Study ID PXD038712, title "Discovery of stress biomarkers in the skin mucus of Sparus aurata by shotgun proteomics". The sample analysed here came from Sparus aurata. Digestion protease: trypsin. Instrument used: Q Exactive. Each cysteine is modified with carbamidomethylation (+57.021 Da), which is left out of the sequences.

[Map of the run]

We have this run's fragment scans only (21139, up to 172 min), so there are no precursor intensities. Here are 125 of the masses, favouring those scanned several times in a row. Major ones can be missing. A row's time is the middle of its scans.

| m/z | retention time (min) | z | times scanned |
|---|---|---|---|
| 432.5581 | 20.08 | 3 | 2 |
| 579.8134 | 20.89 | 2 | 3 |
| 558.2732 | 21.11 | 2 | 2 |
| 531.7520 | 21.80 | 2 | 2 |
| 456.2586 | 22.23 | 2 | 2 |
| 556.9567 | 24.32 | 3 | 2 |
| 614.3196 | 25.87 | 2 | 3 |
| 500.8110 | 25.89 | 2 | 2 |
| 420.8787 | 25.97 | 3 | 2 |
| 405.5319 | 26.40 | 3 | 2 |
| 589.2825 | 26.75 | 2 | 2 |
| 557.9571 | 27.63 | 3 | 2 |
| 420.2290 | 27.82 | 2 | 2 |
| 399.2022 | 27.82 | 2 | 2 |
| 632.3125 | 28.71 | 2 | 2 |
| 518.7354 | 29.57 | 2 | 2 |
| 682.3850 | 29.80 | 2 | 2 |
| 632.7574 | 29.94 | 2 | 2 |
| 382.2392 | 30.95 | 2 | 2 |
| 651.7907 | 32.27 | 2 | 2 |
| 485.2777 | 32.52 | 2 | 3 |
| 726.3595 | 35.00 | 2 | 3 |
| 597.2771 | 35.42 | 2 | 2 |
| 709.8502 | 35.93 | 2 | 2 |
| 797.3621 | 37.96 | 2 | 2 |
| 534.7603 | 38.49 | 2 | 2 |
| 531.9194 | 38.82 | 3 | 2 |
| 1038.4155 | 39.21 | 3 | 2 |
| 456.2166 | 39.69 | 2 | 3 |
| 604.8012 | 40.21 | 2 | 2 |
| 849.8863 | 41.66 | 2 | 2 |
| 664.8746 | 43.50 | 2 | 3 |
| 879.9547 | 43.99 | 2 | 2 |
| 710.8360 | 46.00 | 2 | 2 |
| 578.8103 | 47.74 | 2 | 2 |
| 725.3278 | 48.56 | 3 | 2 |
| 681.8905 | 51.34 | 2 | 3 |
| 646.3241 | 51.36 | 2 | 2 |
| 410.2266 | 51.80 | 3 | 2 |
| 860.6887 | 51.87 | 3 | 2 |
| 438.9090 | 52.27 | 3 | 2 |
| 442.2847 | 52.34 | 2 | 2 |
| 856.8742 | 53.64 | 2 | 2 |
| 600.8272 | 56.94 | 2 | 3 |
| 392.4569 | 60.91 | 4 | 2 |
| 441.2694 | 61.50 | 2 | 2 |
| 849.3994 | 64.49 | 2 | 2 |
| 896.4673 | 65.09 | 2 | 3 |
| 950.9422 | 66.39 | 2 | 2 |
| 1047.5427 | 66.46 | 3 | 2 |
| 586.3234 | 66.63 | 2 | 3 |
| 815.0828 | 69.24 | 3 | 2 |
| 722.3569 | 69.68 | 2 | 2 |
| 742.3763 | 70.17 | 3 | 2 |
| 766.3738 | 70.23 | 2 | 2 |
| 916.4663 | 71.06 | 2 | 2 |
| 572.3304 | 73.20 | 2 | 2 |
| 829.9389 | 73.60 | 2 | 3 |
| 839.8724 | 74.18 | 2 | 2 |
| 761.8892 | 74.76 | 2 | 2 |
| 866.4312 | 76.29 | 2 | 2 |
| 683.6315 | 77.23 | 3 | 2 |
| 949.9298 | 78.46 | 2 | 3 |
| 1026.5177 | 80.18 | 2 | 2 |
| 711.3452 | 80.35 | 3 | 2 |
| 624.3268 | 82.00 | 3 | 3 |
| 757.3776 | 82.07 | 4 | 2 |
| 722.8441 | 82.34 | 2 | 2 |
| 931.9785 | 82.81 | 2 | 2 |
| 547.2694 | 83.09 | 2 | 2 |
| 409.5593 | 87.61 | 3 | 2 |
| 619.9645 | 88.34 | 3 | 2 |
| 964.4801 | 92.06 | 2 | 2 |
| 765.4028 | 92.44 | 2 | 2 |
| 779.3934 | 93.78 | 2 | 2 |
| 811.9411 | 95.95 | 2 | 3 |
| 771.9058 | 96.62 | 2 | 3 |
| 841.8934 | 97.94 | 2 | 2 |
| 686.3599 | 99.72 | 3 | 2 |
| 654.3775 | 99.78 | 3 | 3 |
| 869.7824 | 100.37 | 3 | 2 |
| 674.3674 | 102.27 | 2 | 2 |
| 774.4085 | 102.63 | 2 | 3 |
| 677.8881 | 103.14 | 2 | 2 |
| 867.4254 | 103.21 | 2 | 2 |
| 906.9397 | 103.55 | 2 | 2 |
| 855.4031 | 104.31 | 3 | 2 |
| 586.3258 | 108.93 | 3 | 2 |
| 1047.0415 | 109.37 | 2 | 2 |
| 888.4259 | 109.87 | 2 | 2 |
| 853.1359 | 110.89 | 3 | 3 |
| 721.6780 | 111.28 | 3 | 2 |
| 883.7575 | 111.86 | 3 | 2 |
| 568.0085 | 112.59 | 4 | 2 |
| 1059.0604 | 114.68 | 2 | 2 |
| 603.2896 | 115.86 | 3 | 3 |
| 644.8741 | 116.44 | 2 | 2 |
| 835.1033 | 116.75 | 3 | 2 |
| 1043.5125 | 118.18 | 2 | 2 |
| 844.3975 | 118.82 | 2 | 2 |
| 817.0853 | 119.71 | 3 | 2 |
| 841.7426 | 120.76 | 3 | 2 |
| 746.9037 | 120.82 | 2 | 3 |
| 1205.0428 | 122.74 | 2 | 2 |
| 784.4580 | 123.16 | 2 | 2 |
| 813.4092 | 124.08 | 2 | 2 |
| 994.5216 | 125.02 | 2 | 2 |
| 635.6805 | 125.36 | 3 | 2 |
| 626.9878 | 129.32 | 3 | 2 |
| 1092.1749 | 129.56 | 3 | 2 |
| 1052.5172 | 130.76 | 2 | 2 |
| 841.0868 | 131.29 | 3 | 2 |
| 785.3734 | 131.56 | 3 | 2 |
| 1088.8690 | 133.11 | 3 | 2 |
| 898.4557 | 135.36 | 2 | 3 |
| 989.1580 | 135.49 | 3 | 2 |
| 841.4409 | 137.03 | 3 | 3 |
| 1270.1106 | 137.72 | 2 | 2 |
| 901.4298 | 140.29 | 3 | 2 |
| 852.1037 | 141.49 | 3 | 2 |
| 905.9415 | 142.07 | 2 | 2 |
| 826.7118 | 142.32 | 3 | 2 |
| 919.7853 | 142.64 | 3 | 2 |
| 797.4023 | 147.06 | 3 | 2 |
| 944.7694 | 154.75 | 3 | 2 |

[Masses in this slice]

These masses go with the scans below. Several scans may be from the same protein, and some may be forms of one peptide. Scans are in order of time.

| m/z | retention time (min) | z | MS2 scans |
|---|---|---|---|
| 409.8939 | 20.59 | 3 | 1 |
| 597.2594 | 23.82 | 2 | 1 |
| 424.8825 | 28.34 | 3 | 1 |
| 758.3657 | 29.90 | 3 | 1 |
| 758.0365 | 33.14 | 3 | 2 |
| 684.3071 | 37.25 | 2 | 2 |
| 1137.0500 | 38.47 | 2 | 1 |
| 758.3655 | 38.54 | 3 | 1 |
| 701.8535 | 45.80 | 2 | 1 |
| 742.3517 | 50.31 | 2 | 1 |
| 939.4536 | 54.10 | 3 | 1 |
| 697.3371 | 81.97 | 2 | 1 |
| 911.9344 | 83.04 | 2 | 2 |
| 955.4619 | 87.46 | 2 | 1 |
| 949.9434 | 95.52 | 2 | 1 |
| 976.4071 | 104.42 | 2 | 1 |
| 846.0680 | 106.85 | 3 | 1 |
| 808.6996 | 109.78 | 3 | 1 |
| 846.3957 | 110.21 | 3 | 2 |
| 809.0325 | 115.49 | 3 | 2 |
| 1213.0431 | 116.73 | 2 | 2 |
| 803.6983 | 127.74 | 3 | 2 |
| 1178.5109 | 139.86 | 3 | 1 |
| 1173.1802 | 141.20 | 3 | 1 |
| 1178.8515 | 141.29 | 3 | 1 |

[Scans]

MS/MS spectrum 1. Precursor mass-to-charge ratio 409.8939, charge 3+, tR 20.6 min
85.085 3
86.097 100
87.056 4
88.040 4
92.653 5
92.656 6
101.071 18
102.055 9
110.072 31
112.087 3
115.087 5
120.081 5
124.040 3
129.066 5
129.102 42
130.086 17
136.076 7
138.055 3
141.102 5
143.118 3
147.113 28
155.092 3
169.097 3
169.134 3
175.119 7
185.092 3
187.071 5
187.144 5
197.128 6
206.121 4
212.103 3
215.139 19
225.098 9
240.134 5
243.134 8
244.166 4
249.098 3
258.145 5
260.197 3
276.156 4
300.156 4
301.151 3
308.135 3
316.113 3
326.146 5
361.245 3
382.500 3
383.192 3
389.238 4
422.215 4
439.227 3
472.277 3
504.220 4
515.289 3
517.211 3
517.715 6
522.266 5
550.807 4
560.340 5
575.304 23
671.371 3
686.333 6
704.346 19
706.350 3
Best hit: SHTLTQAQTLK
Conf.: 95%
Protein: SKI3 subunit of superkiller complex (SKIC3, A0A671Y6Z5)
Labelled peaks:
147.113 y1
260.197 y2
361.245 y3
560.340 y5
225.098 b2
326.146 b3
439.227 b4
129.102 y1-H2O
130.086 y1-NH3
472.277 y4-NH3
671.371 y6-NH3
308.135 b3-H2O
522.266 b5-H2O
187.144 internal TL-CO
197.128 internal TL-H2O
215.139 internal TL
301.151 internal TQA
86.097 Imm-L/I
101.071 Imm-Q
110.072 Imm-H

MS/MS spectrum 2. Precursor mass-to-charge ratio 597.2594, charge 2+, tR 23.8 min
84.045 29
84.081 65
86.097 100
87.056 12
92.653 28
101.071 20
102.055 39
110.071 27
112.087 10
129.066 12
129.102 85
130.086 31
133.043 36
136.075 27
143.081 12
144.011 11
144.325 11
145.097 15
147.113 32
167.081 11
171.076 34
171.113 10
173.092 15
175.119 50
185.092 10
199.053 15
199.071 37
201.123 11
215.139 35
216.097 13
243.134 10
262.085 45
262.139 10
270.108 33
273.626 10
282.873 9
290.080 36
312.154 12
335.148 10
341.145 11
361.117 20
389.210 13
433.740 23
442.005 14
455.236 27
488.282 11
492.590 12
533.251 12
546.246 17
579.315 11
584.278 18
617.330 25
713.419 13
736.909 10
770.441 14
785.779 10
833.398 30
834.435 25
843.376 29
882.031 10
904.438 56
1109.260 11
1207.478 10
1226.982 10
Best hit: CEASEEEALR
Conf.: 99%
Protein: Translocated promoter region, nuclear basket protein (TPR, A0A671VJL2)
Labelled peaks:
175.119 y1
488.282 y4
617.330 y5
833.398 y7
904.438 y8
290.080 b2
361.117 b3
133.043 a1
262.085 a2
84.045 Imm-E-H2O
86.097 Imm-L/I
102.055 Imm-E
112.087 Imm-R-NH3

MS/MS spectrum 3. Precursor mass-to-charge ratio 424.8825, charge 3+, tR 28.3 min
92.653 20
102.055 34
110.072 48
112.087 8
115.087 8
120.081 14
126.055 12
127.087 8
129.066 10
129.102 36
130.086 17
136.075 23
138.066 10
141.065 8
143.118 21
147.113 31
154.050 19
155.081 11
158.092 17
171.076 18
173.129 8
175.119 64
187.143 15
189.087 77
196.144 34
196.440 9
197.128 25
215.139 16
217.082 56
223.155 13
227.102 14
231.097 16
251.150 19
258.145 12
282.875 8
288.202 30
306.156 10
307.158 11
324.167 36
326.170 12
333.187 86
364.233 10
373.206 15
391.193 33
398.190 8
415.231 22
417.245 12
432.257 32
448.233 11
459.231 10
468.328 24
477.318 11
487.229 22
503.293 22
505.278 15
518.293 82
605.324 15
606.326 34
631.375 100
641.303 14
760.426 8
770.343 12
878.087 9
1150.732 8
Best hit: SVHYPGEAVGTR
Conf.: 99%
Protein: glutamine--fructose-6-phosphate transaminase (isomerizing) (GFPT1, A0A671UJ77)
Labelled peaks:
175.119 y1
333.187 y3
432.257 y4
503.293 y5
324.167 b3
487.229 b4
641.303 b6
770.343 b7
158.092 y1-NH3
415.231 y4-NH3
306.156 b3-H2O
459.231 a4
258.145 internal VGT
102.055 Imm-E
110.072 Imm-H
112.087 Imm-R-NH3
136.075 Imm-Y

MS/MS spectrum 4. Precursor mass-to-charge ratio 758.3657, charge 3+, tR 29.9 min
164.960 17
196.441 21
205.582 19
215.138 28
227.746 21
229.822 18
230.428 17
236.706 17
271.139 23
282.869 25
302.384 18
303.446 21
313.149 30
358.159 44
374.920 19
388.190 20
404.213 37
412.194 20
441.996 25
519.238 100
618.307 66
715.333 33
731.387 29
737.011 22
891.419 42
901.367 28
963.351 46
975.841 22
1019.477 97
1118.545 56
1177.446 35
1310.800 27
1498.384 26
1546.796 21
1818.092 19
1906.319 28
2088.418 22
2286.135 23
Best hit: AAQNSKDPNTQVGACIVN[+0.9840]QEK
Conf.: 90%
Protein: Deoxycytidylate deaminase (LOC115581070, A0A671W2G8)
Labelled peaks:
404.213 y3
519.238 y4
618.307 y5
731.387 y6
891.419 y7
1019.477 y9
1118.545 y10
271.139 b3
715.333 b7
313.149 internal PNT

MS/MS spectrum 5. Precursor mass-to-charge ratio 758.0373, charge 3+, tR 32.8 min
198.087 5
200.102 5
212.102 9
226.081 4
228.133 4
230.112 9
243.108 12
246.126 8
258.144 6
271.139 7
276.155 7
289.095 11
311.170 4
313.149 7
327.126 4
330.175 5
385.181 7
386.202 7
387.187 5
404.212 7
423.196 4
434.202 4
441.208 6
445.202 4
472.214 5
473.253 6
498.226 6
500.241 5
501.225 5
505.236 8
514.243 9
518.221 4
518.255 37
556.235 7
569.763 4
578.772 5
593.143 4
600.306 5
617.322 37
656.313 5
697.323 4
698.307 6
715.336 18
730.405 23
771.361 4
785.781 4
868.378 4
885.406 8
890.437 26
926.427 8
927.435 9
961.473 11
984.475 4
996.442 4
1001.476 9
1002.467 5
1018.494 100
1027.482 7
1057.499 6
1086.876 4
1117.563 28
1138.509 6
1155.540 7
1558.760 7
Against scan 4, this peptide measures about 0.99 Da lighter. Recurring here: that scan's b3, b7 and y3. Shifted by that mass: that scan's y4 to 518.255, y5 to 617.322, y6 to 730.405, y7 to 890.437, y9 to 1018.494.
Best hit: AAQNSKDPNTQVGACIVNQEK
Conf.: 99%
Protein: Deoxycytidylate deaminase (LOC115581070, A0A671W2G8)
Labelled peaks:
276.155 y2
404.212 y3
518.255 y4
617.322 y5
730.405 y6
890.437 y7
961.473 y8
1018.494 y9
1117.563 y10
1001.476 y18++
271.139 b3
385.181 b4
472.214 b5
600.306 b6
715.336 b7
926.427 b9
1027.482 b10
514.243 b10++
1155.540 b11
656.313 b13++
258.144 y2-H2O
386.202 y3-H2O
387.187 y3-NH3
500.241 y4-H2O
501.225 y4-NH3
697.323 b7-H2O
698.307 b7-NH3
505.236 b10-H2O++
1138.509 b11-NH3
569.763 b11-NH3++
200.102 internal AQ
212.102 internal PN
228.133 internal QV
230.112 internal TQ
243.108 internal QN
289.095 internal GAC
313.149 internal PNT
327.126 internal DPN
330.175 internal NSK
441.208 internal PNTQ
445.202 internal NSKD

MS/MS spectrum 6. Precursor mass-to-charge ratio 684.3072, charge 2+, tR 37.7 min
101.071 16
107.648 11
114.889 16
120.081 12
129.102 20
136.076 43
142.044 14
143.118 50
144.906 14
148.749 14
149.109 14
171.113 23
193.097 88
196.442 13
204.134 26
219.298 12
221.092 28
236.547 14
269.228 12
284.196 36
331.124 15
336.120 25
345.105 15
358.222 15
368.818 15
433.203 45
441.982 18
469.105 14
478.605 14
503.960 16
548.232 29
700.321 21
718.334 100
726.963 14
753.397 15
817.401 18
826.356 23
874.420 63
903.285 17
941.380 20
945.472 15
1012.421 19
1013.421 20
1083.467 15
Best hit: GYDSAGVGIDGGN[+0.9840]GK
Conf.: 95%
Protein: glutamine--fructose-6-phosphate transaminase (isomerizing) (GFPT1, A0A671UJ77)
Labelled peaks:
204.134 y2
433.203 y5
548.232 y6
718.334 y8
817.401 y9
874.420 y10
945.472 y11
221.092 b2
336.120 b3
129.102 y1-H2O
700.321 y8-H2O
193.097 a2
143.118 internal GI-CO
171.113 internal GI
331.124 internal DSAG
345.105 internal DGGN[+0.9840]
136.076 Imm-Y

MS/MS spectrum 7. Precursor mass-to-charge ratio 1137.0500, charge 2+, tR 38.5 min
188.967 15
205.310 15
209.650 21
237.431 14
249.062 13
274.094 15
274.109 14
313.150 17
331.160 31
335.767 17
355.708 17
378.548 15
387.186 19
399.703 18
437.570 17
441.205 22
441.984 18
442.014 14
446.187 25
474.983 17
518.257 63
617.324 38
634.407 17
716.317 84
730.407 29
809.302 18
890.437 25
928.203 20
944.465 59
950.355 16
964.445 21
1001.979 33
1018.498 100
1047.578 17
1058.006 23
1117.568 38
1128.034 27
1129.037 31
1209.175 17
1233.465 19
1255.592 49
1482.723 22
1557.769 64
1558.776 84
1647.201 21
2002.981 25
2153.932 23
Compared with scan 5, the neutral mass is about 1.00 Da heavier. Recurring here: that scan's y4, y5, y6, y7, y9 and y10. Moved by the same mass, divided by the ion's charge: that scan's b7 to 716.317, y18++ to 1001.979.
Best hit: AAQN[+0.9840]SKDPNTQVGACIVNQEK
Conf.: 90%
Protein: Deoxycytidylate deaminase (LOC115581070, A0A671W2G8)
Labelled peaks:
518.257 y4
617.324 y5
730.407 y6
890.437 y7
1018.498 y9
1117.568 y10
1557.769 y14
944.465 y17++
1001.979 y18++
716.317 b7
1255.592 b12
387.186 y3-NH3
1128.034 p-H2O++
313.150 internal PNT
331.160 internal N[+0.9840]SK
446.187 internal N[+0.9840]SKD
1558.776 y14 M+1

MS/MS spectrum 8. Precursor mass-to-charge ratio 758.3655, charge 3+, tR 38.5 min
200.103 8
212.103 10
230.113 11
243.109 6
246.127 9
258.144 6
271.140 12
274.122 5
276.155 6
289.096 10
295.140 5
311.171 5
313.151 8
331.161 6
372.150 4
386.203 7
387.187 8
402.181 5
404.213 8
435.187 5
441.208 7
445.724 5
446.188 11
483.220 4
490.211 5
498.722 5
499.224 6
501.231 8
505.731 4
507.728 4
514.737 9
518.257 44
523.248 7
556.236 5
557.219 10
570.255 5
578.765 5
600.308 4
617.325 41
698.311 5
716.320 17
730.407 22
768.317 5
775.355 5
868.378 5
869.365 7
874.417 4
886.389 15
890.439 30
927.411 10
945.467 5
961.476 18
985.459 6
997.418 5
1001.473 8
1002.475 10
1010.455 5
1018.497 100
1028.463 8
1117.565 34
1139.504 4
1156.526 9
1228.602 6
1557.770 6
Same neutral mass as scan 7, at another charge and at about the same time. The peaks in common include scan 7's b7, y4, y5, y6, y7, y9, y10 and y14.
Best hit: AAQN[+0.9840]SKDPNTQVGACIVNQEK
Conf.: 95%
Protein: Deoxycytidylate deaminase (LOC115581070, A0A671W2G8)
Labelled peaks:
276.155 y2
404.213 y3
518.257 y4
617.325 y5
730.407 y6
890.439 y7
445.724 y7++
961.476 y8
1018.497 y9
1117.565 y10
1557.770 y14
271.140 b3
716.320 b7
927.411 b9
1028.463 b10
514.737 b10++
1156.526 b11
578.765 b11++
258.144 y2-H2O
386.203 y3-H2O
387.187 y3-NH3
501.231 y4-NH3
1001.473 y9-NH3
1228.602 y11-NH3
698.311 b7-H2O
1010.455 b10-H2O
505.731 b10-H2O++
1139.504 b11-NH3
570.255 b11-NH3++
200.103 internal AQ
212.103 internal PN
230.113 internal TQ
243.109 internal NQ
246.127 internal CI-CO
274.122 internal CI
289.096 internal GAC
295.140 internal PNT-H2O
313.151 internal PNT
331.161 internal N[+0.9840]SK
372.150 internal NQE
402.181 internal GACI
441.208 internal PNTQ
446.188 internal N[+0.9840]SKD
1002.475 y9-NH3 M+1

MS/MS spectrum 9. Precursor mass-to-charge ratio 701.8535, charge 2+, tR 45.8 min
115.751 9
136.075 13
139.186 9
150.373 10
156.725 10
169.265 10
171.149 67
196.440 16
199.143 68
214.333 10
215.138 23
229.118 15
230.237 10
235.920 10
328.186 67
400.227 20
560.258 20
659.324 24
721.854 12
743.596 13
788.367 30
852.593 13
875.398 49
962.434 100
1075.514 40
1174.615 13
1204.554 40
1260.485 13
Best hit: VVEISSEVCPQR
Conf.: 99%
Protein: Interferon-induced protein 35 (IFI35, A0A671X926)
Labelled peaks:
400.227 y3
560.258 y4
659.324 y5
788.367 y6
875.398 y7
962.434 y8
1075.514 y9
1204.554 y10
199.143 b2
328.186 b3
171.149 a2
229.118 internal VE

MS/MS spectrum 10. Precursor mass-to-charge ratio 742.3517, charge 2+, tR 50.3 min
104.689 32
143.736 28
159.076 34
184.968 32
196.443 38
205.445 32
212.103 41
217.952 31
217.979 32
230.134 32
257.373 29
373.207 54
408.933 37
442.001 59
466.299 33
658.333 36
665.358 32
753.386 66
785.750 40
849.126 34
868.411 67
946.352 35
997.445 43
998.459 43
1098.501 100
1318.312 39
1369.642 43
Best hit: TGVQTEDAVSSFSR
Conf.: 90%
Protein: SKI3 subunit of superkiller complex (SKIC3, A0A671Y6Z5)
Labelled peaks:
753.386 y7
868.411 y8
997.445 y9
1098.501 y10
159.076 b2

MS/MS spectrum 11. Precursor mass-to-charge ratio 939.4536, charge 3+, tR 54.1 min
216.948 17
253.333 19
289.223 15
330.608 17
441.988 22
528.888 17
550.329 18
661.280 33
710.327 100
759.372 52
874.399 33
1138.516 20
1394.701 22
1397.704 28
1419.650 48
Best hit: QQAETRPLAVTSDPPSYTN[+0.9840]GGGGQEVR
Conf.: 60%
Protein: Signal transducing adaptor molecule (SH3 domain and ITAM motif) 2 (STAM2, A0A671X2G9), if the peptide is right
Labelled peaks:
759.372 y8
874.399 y9
1138.516 y11
1419.650 y14
710.327 y14++
1397.704 b13
661.280 internal PPSYTN[+0.9840]

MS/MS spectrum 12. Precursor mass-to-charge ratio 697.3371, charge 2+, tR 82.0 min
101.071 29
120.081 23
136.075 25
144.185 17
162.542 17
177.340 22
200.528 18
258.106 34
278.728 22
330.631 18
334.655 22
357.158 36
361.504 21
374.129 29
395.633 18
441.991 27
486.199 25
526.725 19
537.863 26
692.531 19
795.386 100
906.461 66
Best hit: no reliable match

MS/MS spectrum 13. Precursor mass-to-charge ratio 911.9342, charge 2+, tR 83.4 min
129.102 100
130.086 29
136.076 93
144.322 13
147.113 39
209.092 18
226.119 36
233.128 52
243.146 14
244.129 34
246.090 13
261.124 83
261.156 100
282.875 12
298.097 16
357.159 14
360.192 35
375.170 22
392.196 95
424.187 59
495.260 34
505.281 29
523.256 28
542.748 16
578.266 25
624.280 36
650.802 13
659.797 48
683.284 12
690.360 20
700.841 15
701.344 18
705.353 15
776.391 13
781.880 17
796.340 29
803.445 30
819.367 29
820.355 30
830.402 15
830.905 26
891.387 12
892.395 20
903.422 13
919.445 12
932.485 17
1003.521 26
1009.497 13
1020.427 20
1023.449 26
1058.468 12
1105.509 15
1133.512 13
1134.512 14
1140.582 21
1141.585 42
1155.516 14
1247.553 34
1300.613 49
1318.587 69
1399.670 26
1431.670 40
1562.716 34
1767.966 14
Best hit: YPYVCHAELNAIMNK
Conf.: 99%
Protein: Deoxycytidylate deaminase (LOC115581070, A0A671W2G8)
Labelled peaks:
147.113 y1
261.156 y2
392.196 y3
505.281 y4
690.360 y6
803.445 y7
932.485 y8
1003.521 y9
1140.582 y10
1300.613 y11
1399.670 y12
781.880 y13++
830.402 y14++
261.124 b2
424.187 b3
523.256 b4
683.284 b5
891.387 b7
1020.427 b8
1133.512 b9
1247.553 b10
624.280 b10++
1318.587 b11
659.797 b11++
1431.670 b12
1562.716 b13
129.102 y1-H2O
130.086 y1-NH3
243.146 y2-H2O
244.129 y2-NH3
375.170 y3-NH3
233.128 a2
495.260 a4
1105.509 a9
903.422 p-NH3++
246.090 internal MN
298.097 internal CH
360.192 internal PYV
136.076 Imm-Y
830.905 y14++ M+1
1134.512 b9 M+1

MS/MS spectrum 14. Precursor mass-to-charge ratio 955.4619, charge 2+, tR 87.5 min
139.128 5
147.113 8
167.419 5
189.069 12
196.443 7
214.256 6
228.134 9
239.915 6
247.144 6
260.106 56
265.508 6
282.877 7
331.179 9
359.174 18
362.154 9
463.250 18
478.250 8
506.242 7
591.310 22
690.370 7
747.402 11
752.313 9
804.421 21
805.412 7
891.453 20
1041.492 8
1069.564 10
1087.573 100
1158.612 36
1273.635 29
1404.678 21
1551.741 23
Best hit: MGAVFMDAPVSGGVGAASSAK
Conf.: 99%
Protein: 3-hydroxyisobutyrate dehydrogenase (HIBADH, A0A671UV77)
Labelled peaks:
147.113 y1
463.250 y5
591.310 y7
690.370 y8
747.402 y9
804.421 y10
891.453 y11
1087.573 y13
1158.612 y14
1273.635 y15
1404.678 y16
1551.741 y17
189.069 b2
260.106 b3
359.174 b4
506.242 b5
752.313 b7
1069.564 y13-H2O
331.179 a4
478.250 a5
228.134 internal GAV
247.144 internal VF

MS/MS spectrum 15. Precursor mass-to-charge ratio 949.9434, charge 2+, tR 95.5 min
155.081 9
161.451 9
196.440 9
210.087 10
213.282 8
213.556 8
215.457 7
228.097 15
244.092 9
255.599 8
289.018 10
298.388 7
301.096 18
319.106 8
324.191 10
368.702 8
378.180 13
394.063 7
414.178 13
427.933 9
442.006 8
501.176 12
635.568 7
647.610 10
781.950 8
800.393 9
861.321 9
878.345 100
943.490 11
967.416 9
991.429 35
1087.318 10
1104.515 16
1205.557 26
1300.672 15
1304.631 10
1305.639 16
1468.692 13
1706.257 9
Best hit: GCTIYVTLLPCNECAK
Conf.: 90%
Protein: a variant or close relative of Deoxycytidylate deaminase (LOC115581070, A0A671W2G8)
Labelled peaks:
378.180 y3
878.345 y7
991.429 y8
1104.515 y9
1205.557 y10
1304.631 y11
319.106 b3
861.321 y7-NH3
301.096 b3-H2O
414.178 b4-H2O
244.092 internal NE
501.176 internal PCNE
1305.639 y11 M+1

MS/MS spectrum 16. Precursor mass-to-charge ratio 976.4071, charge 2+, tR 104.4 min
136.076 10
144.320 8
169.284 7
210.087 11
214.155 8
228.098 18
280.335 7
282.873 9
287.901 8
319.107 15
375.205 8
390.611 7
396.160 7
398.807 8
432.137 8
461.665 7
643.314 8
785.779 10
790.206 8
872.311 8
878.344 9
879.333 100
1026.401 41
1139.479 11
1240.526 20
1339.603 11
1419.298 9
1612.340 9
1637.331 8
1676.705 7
Best hit: GCTMYVTLFPCN[+0.9840]ECAK
Conf.: 85%
Protein: Deoxycytidylate deaminase (LOC115581070, A0A671W2G8)
Labelled peaks:
879.333 y7
1026.401 y8
1139.479 y9
1240.526 y10
1339.603 y11
319.107 b3
432.137 b4-H2O
396.160 internal TMY
136.076 Imm-Y

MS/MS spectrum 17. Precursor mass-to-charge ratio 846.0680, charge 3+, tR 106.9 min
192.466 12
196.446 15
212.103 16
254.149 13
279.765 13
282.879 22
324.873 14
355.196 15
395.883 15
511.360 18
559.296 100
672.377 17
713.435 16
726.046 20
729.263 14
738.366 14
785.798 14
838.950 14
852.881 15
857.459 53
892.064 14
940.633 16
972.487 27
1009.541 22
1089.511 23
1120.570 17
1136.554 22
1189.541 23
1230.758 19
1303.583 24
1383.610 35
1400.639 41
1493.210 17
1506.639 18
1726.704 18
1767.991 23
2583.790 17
Best hit: KIVGIGYNCMPNGCDGQLPWTR
Conf.: 90%
Protein: Deoxycytidylate deaminase (LOC115581070, A0A671W2G8)
Labelled peaks:
559.296 y4
672.377 y5
857.459 y7
972.487 y8
1189.541 y10
1303.583 y11
1400.639 y12
511.360 b5
1136.554 b10
1383.610 y12-NH3
713.435 b7-H2O
212.103 internal PN

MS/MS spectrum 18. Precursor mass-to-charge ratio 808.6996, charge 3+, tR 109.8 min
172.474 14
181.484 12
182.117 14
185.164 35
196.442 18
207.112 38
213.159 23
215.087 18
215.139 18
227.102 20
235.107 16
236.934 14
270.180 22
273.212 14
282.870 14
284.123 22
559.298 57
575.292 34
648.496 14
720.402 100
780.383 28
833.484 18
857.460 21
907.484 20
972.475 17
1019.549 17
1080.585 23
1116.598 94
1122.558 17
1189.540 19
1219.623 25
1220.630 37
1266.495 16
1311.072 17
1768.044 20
Relative to scan 17, this peptide measures about 112.11 Da lighter. Shared peaks include that scan's y4, y7 and y10.
Best hit: IVGIGYNCM[+15.9949]PNGCDGQLPWTR
Conf.: 90%
Protein: Deoxycytidylate deaminase (LOC115581070, A0A671W2G8)
Labelled peaks:
559.298 y4
857.460 y7
1189.540 y10
213.159 b2
270.180 b3
185.164 a2
Probable co-eluting peptide: LEPPQTQIDCQPGELPTVFTR (3+), giving y6 720.402, y7 833.484, b8 907.484, y9 1019.549, y10 1116.598

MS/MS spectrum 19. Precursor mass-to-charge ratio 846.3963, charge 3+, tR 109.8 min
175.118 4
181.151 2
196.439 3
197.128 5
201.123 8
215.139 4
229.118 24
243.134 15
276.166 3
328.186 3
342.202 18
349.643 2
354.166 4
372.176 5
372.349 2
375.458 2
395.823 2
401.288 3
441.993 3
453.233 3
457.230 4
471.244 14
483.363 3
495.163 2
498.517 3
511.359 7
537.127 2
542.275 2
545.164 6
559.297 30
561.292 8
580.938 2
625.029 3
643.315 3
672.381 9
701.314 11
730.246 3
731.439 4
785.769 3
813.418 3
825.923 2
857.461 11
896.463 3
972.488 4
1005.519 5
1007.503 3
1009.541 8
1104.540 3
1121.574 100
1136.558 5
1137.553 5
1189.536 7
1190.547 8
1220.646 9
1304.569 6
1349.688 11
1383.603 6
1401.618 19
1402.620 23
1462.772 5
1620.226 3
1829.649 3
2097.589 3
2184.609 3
Best hit: KIVGIGYNCMPN[+0.9840]GCDGQLPWTR
Conf.: 40%
Protein: Deoxycytidylate deaminase (LOC115581070, A0A671W2G8), if the peptide is right
Labelled peaks:
175.118 y1
276.166 y2
559.297 y4
672.381 y5
857.461 y7
972.488 y8
1189.536 y10
1304.569 y11
1401.618 y12
701.314 y12++
511.359 b5
731.439 b7
1005.519 b9
1136.558 b10
542.275 y4-NH3
1383.603 y12-H2O
483.363 a5
495.163 internal GYNC
545.164 internal PN[+0.9840]GCD
1137.553 b10 M+1
1190.547 y10 M+1
1402.620 y12 M+1

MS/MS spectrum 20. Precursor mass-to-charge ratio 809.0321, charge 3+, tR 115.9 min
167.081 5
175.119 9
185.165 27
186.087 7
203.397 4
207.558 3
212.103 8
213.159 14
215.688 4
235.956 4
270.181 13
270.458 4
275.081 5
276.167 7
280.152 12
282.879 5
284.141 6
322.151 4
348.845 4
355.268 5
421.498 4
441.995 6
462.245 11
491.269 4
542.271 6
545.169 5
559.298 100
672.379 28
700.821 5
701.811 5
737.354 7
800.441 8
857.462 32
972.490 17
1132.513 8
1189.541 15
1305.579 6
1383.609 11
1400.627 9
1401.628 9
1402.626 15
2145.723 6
Best hit: no confident match

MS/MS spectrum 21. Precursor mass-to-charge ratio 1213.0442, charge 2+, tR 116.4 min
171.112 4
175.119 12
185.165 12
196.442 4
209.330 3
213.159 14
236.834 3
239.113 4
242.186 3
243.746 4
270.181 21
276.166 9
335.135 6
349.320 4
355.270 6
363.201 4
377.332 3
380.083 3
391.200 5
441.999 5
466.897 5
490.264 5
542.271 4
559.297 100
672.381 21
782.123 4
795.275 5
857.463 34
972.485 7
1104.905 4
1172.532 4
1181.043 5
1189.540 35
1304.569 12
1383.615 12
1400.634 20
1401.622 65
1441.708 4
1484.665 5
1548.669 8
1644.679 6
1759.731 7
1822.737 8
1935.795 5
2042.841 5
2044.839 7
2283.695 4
Compared with scan 18, this peptide measures about 1.00 Da heavier. The peaks in common include that scan's b2, b3, y4, y7 and y10.
Best hit: IVGIGYNCM[+15.9949]PN[+0.9840]GCDGQLPWTR
Conf.: 99%
Protein: Deoxycytidylate deaminase (LOC115581070, A0A671W2G8)
Labelled peaks:
175.119 y1
276.166 y2
559.297 y4
672.381 y5
857.463 y7
972.485 y8
1189.540 y10
1304.569 y11
1401.622 y12
1548.669 y13
1822.737 y15
213.159 b2
270.181 b3
542.271 y4-NH3
1383.615 y12-H2O
1484.665 y13-CH4SO
1644.679 y14-CH4SO
1172.532 b11-CH4SO
185.165 a2
242.186 a3
1181.043 p-CH4SO++
171.112 internal GI
335.135 internal GYN
391.200 internal GIGY

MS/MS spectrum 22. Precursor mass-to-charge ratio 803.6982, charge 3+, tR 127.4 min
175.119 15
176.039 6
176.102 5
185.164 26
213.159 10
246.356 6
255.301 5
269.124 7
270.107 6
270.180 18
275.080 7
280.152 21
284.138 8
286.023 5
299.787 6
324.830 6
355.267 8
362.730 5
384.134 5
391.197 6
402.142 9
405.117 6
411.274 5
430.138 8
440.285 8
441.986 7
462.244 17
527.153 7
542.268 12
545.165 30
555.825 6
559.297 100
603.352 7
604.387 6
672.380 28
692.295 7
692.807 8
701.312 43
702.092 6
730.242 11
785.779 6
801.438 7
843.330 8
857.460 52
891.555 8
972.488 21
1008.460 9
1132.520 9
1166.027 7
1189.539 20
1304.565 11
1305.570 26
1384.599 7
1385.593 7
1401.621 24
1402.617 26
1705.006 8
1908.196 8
Best hit: IVGIGYNCMPN[+0.9840]GCDGQLPWTR
Conf.: 40%
Protein: Deoxycytidylate deaminase (LOC115581070, A0A671W2G8), if the peptide is right
Labelled peaks:
175.119 y1
462.244 y3
559.297 y4
280.152 y4++
672.380 y5
857.460 y7
972.488 y8
1132.520 y9
1189.539 y10
1304.565 y11
1401.621 y12
701.312 y12++
213.159 b2
270.180 b3
440.285 b5
603.352 b6
1008.460 b9
542.268 y4-NH3
1384.599 y12-NH3
185.164 a2
270.107 internal PN[+0.9840]G
275.080 internal NC
284.138 internal PW
391.197 internal GIGY
430.138 internal PN[+0.9840]GC
545.165 internal PN[+0.9840]GCD
1385.593 y12-NH3 M+1
1402.617 y12 M+1

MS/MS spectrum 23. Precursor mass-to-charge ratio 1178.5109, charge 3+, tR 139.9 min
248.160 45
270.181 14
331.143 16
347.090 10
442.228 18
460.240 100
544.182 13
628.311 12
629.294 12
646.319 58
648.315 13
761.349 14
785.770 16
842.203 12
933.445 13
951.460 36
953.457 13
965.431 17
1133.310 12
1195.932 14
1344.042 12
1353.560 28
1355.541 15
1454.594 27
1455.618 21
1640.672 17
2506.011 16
Best hit: IVGIGYNSM[+15.9949]PNGCDGQLTWTGSEDGFDWPDTK
Conf.: 90%
Protein: a variant or close relative of Deoxycytidylate deaminase (LOC115581070, A0A671W2G8)
Labelled peaks:
248.160 y2
460.240 y4
646.319 y5
761.349 y6
965.431 y8
1353.560 y12
1454.594 y13
1640.672 y14
270.181 b3
951.460 b9
442.228 y4-H2O
628.311 y5-H2O
629.294 y5-NH3
933.445 b9-H2O
544.182 internal PNGCD

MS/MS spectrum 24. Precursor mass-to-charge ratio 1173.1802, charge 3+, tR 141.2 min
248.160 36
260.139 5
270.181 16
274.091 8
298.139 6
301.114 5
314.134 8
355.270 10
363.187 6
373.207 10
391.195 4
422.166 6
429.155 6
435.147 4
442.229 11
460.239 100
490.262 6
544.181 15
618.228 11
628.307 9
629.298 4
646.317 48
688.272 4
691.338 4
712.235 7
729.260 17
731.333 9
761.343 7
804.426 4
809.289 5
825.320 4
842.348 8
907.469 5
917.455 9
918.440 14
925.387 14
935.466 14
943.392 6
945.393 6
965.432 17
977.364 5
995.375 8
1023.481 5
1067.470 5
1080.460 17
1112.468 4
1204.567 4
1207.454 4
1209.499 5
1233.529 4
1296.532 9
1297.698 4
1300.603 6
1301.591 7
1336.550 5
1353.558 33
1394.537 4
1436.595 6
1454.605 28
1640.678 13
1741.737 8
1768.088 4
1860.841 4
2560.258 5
Compared with scan 23, the neutral mass is about 15.99 Da lighter. Recurring here: that scan's y2, y4, y5, y6, y8, y12, y13 and y14. Moved by the same mass: that scan's b9 to 935.466.
Best hit: IVGIGYNSMPNGCDGQLTWTGSEDGFDWPDTK
Conf.: 99%
Protein: a variant or close relative of Deoxycytidylate deaminase (LOC115581070, A0A671W2G8)
Labelled peaks:
248.160 y2
363.187 y3
460.239 y4
646.317 y5
761.343 y6
965.432 y8
1080.460 y9
1209.499 y10
1296.532 y11
1353.558 y12
1454.605 y13
1640.678 y14
1741.737 y15
270.181 b3
804.426 b8
935.466 b9
442.229 y4-H2O
628.307 y5-H2O
629.298 y5-NH3
1436.595 y13-H2O
917.455 b9-H2O
918.440 b9-NH3
1860.841 b18-NH3
907.469 a9
301.114 internal DGQ
314.134 internal PDT
391.195 internal GIGY
422.166 internal GYNS
429.155 internal PNGC
435.147 internal DGFD
544.181 internal PNGCD

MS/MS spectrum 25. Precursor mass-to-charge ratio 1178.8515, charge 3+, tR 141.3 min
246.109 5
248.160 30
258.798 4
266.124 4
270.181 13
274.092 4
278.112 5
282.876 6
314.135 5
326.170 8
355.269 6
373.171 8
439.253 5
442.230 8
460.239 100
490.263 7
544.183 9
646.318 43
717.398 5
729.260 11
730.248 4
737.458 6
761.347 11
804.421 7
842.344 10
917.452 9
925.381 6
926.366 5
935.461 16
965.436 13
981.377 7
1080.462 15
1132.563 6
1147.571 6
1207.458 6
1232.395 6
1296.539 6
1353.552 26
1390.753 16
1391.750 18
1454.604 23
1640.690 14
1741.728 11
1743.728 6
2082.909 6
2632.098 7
Best hit: IVGIGYNSMP[+15.9949]NGCDGQLTWTGSEDGFDWPDTK picked at isotope +1
Conf.: 85%
Protein: a variant or close relative of Deoxycytidylate deaminase (LOC115581070, A0A671W2G8)
Labelled peaks:
248.160 y2
460.239 y4
646.318 y5
761.347 y6
965.436 y8
1080.462 y9
1296.539 y11
1353.552 y12
1454.604 y13
1640.690 y14
1741.728 y15
270.181 b3
717.398 b7
804.421 b8
935.461 b9
442.230 y4-H2O
917.452 b9-H2O
246.109 internal TGS
278.112 internal YN
314.135 internal PDT

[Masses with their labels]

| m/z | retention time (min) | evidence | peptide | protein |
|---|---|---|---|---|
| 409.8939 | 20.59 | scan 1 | SHTLTQAQTLK | SKIC3 |
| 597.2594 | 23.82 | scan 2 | CEASEEEALR | TPR |
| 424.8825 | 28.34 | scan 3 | SVHYPGEAVGTR | GFPT1 |
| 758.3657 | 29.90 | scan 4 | AAQNSKDPNTQVGACIVN[+0.9840]QEK | Deoxycytidylate deaminase (A0A671W2G8) |
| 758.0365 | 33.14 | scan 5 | AAQNSKDPNTQVGACIVNQEK | Deoxycytidylate deaminase (A0A671W2G8) |
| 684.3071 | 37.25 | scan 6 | GYDSAGVGIDGGN[+0.9840]GK | GFPT1 |
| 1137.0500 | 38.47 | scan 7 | AAQN[+0.9840]SKDPNTQVGACIVNQEK | Deoxycytidylate deaminase (A0A671W2G8) |
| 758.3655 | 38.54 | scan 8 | AAQN[+0.9840]SKDPNTQVGACIVNQEK | Deoxycytidylate deaminase (A0A671W2G8) |
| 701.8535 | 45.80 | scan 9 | VVEISSEVCPQR | IFI35 |
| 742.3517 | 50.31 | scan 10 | TGVQTEDAVSSFSR | SKIC3 |
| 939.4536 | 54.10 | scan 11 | QQAETRPLAVTSDPPSYTN[+0.9840]GGGGQEVR (uncertain) | STAM2, if the peptide is right |
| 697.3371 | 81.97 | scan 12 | not assigned | - |
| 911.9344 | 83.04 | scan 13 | YPYVCHAELNAIMNK | Deoxycytidylate deaminase (A0A671W2G8) |
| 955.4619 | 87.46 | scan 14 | MGAVFMDAPVSGGVGAASSAK | HIBADH |
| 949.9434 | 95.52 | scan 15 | GCTIYVTLLPCNECAK | a variant or close relative of Deoxycytidylate deaminase (A0A671W2G8) |
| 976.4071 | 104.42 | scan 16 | GCTMYVTLFPCN[+0.9840]ECAK | Deoxycytidylate deaminase (A0A671W2G8) |
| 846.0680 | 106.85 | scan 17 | KIVGIGYNCMPNGCDGQLPWTR | Deoxycytidylate deaminase (A0A671W2G8) |
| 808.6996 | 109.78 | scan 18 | IVGIGYNCM[+15.9949]PNGCDGQLPWTR | Deoxycytidylate deaminase (A0A671W2G8) |
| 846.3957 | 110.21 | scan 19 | KIVGIGYNCMPN[+0.9840]GCDGQLPWTR (only a guess) | Deoxycytidylate deaminase (A0A671W2G8), if the peptide is right |
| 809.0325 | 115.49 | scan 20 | not assigned | - |
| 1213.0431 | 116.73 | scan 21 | IVGIGYNCM[+15.9949]PN[+0.9840]GCDGQLPWTR | Deoxycytidylate deaminase (A0A671W2G8) |
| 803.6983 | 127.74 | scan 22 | IVGIGYNCMPN[+0.9840]GCDGQLPWTR (only a guess) | Deoxycytidylate deaminase (A0A671W2G8), if the peptide is right |
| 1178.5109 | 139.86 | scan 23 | IVGIGYNSM[+15.9949]PNGCDGQLTWTGSEDGFDWPDTK | a variant or close relative of Deoxycytidylate deaminase (A0A671W2G8) |
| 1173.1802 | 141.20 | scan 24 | IVGIGYNSMPNGCDGQLTWTGSEDGFDWPDTK | a variant or close relative of Deoxycytidylate deaminase (A0A671W2G8) |
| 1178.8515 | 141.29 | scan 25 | IVGIGYNSMP[+15.9949]NGCDGQLTWTGSEDGFDWPDTK picked at isotope +1 | a variant or close relative of Deoxycytidylate deaminase (A0A671W2G8) |

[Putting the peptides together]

- Scans 1 and 10: 2 peptides of SKI3 subunit of superkiller complex (SKIC3, A0A671Y6Z5). These scans cover residues 252-265 and 747-757 of its 1570 residues.
- Scans 3 and 6: 2 peptides of glutamine--fructose-6-phosphate transaminase (isomerizing) (GFPT1, A0A671UJ77). These scans cover residues 34-48 and 191-202 of its 682 residues.
- Scans 4, 5, 7, 8, 13, 15, 16, 17, 18, 21, 23, 24 and 25: 7 peptides of Deoxycytidylate deaminase (LOC115581070, A0A671W2G8) or of its close relatives. Scans 19 and 22 may belong here too.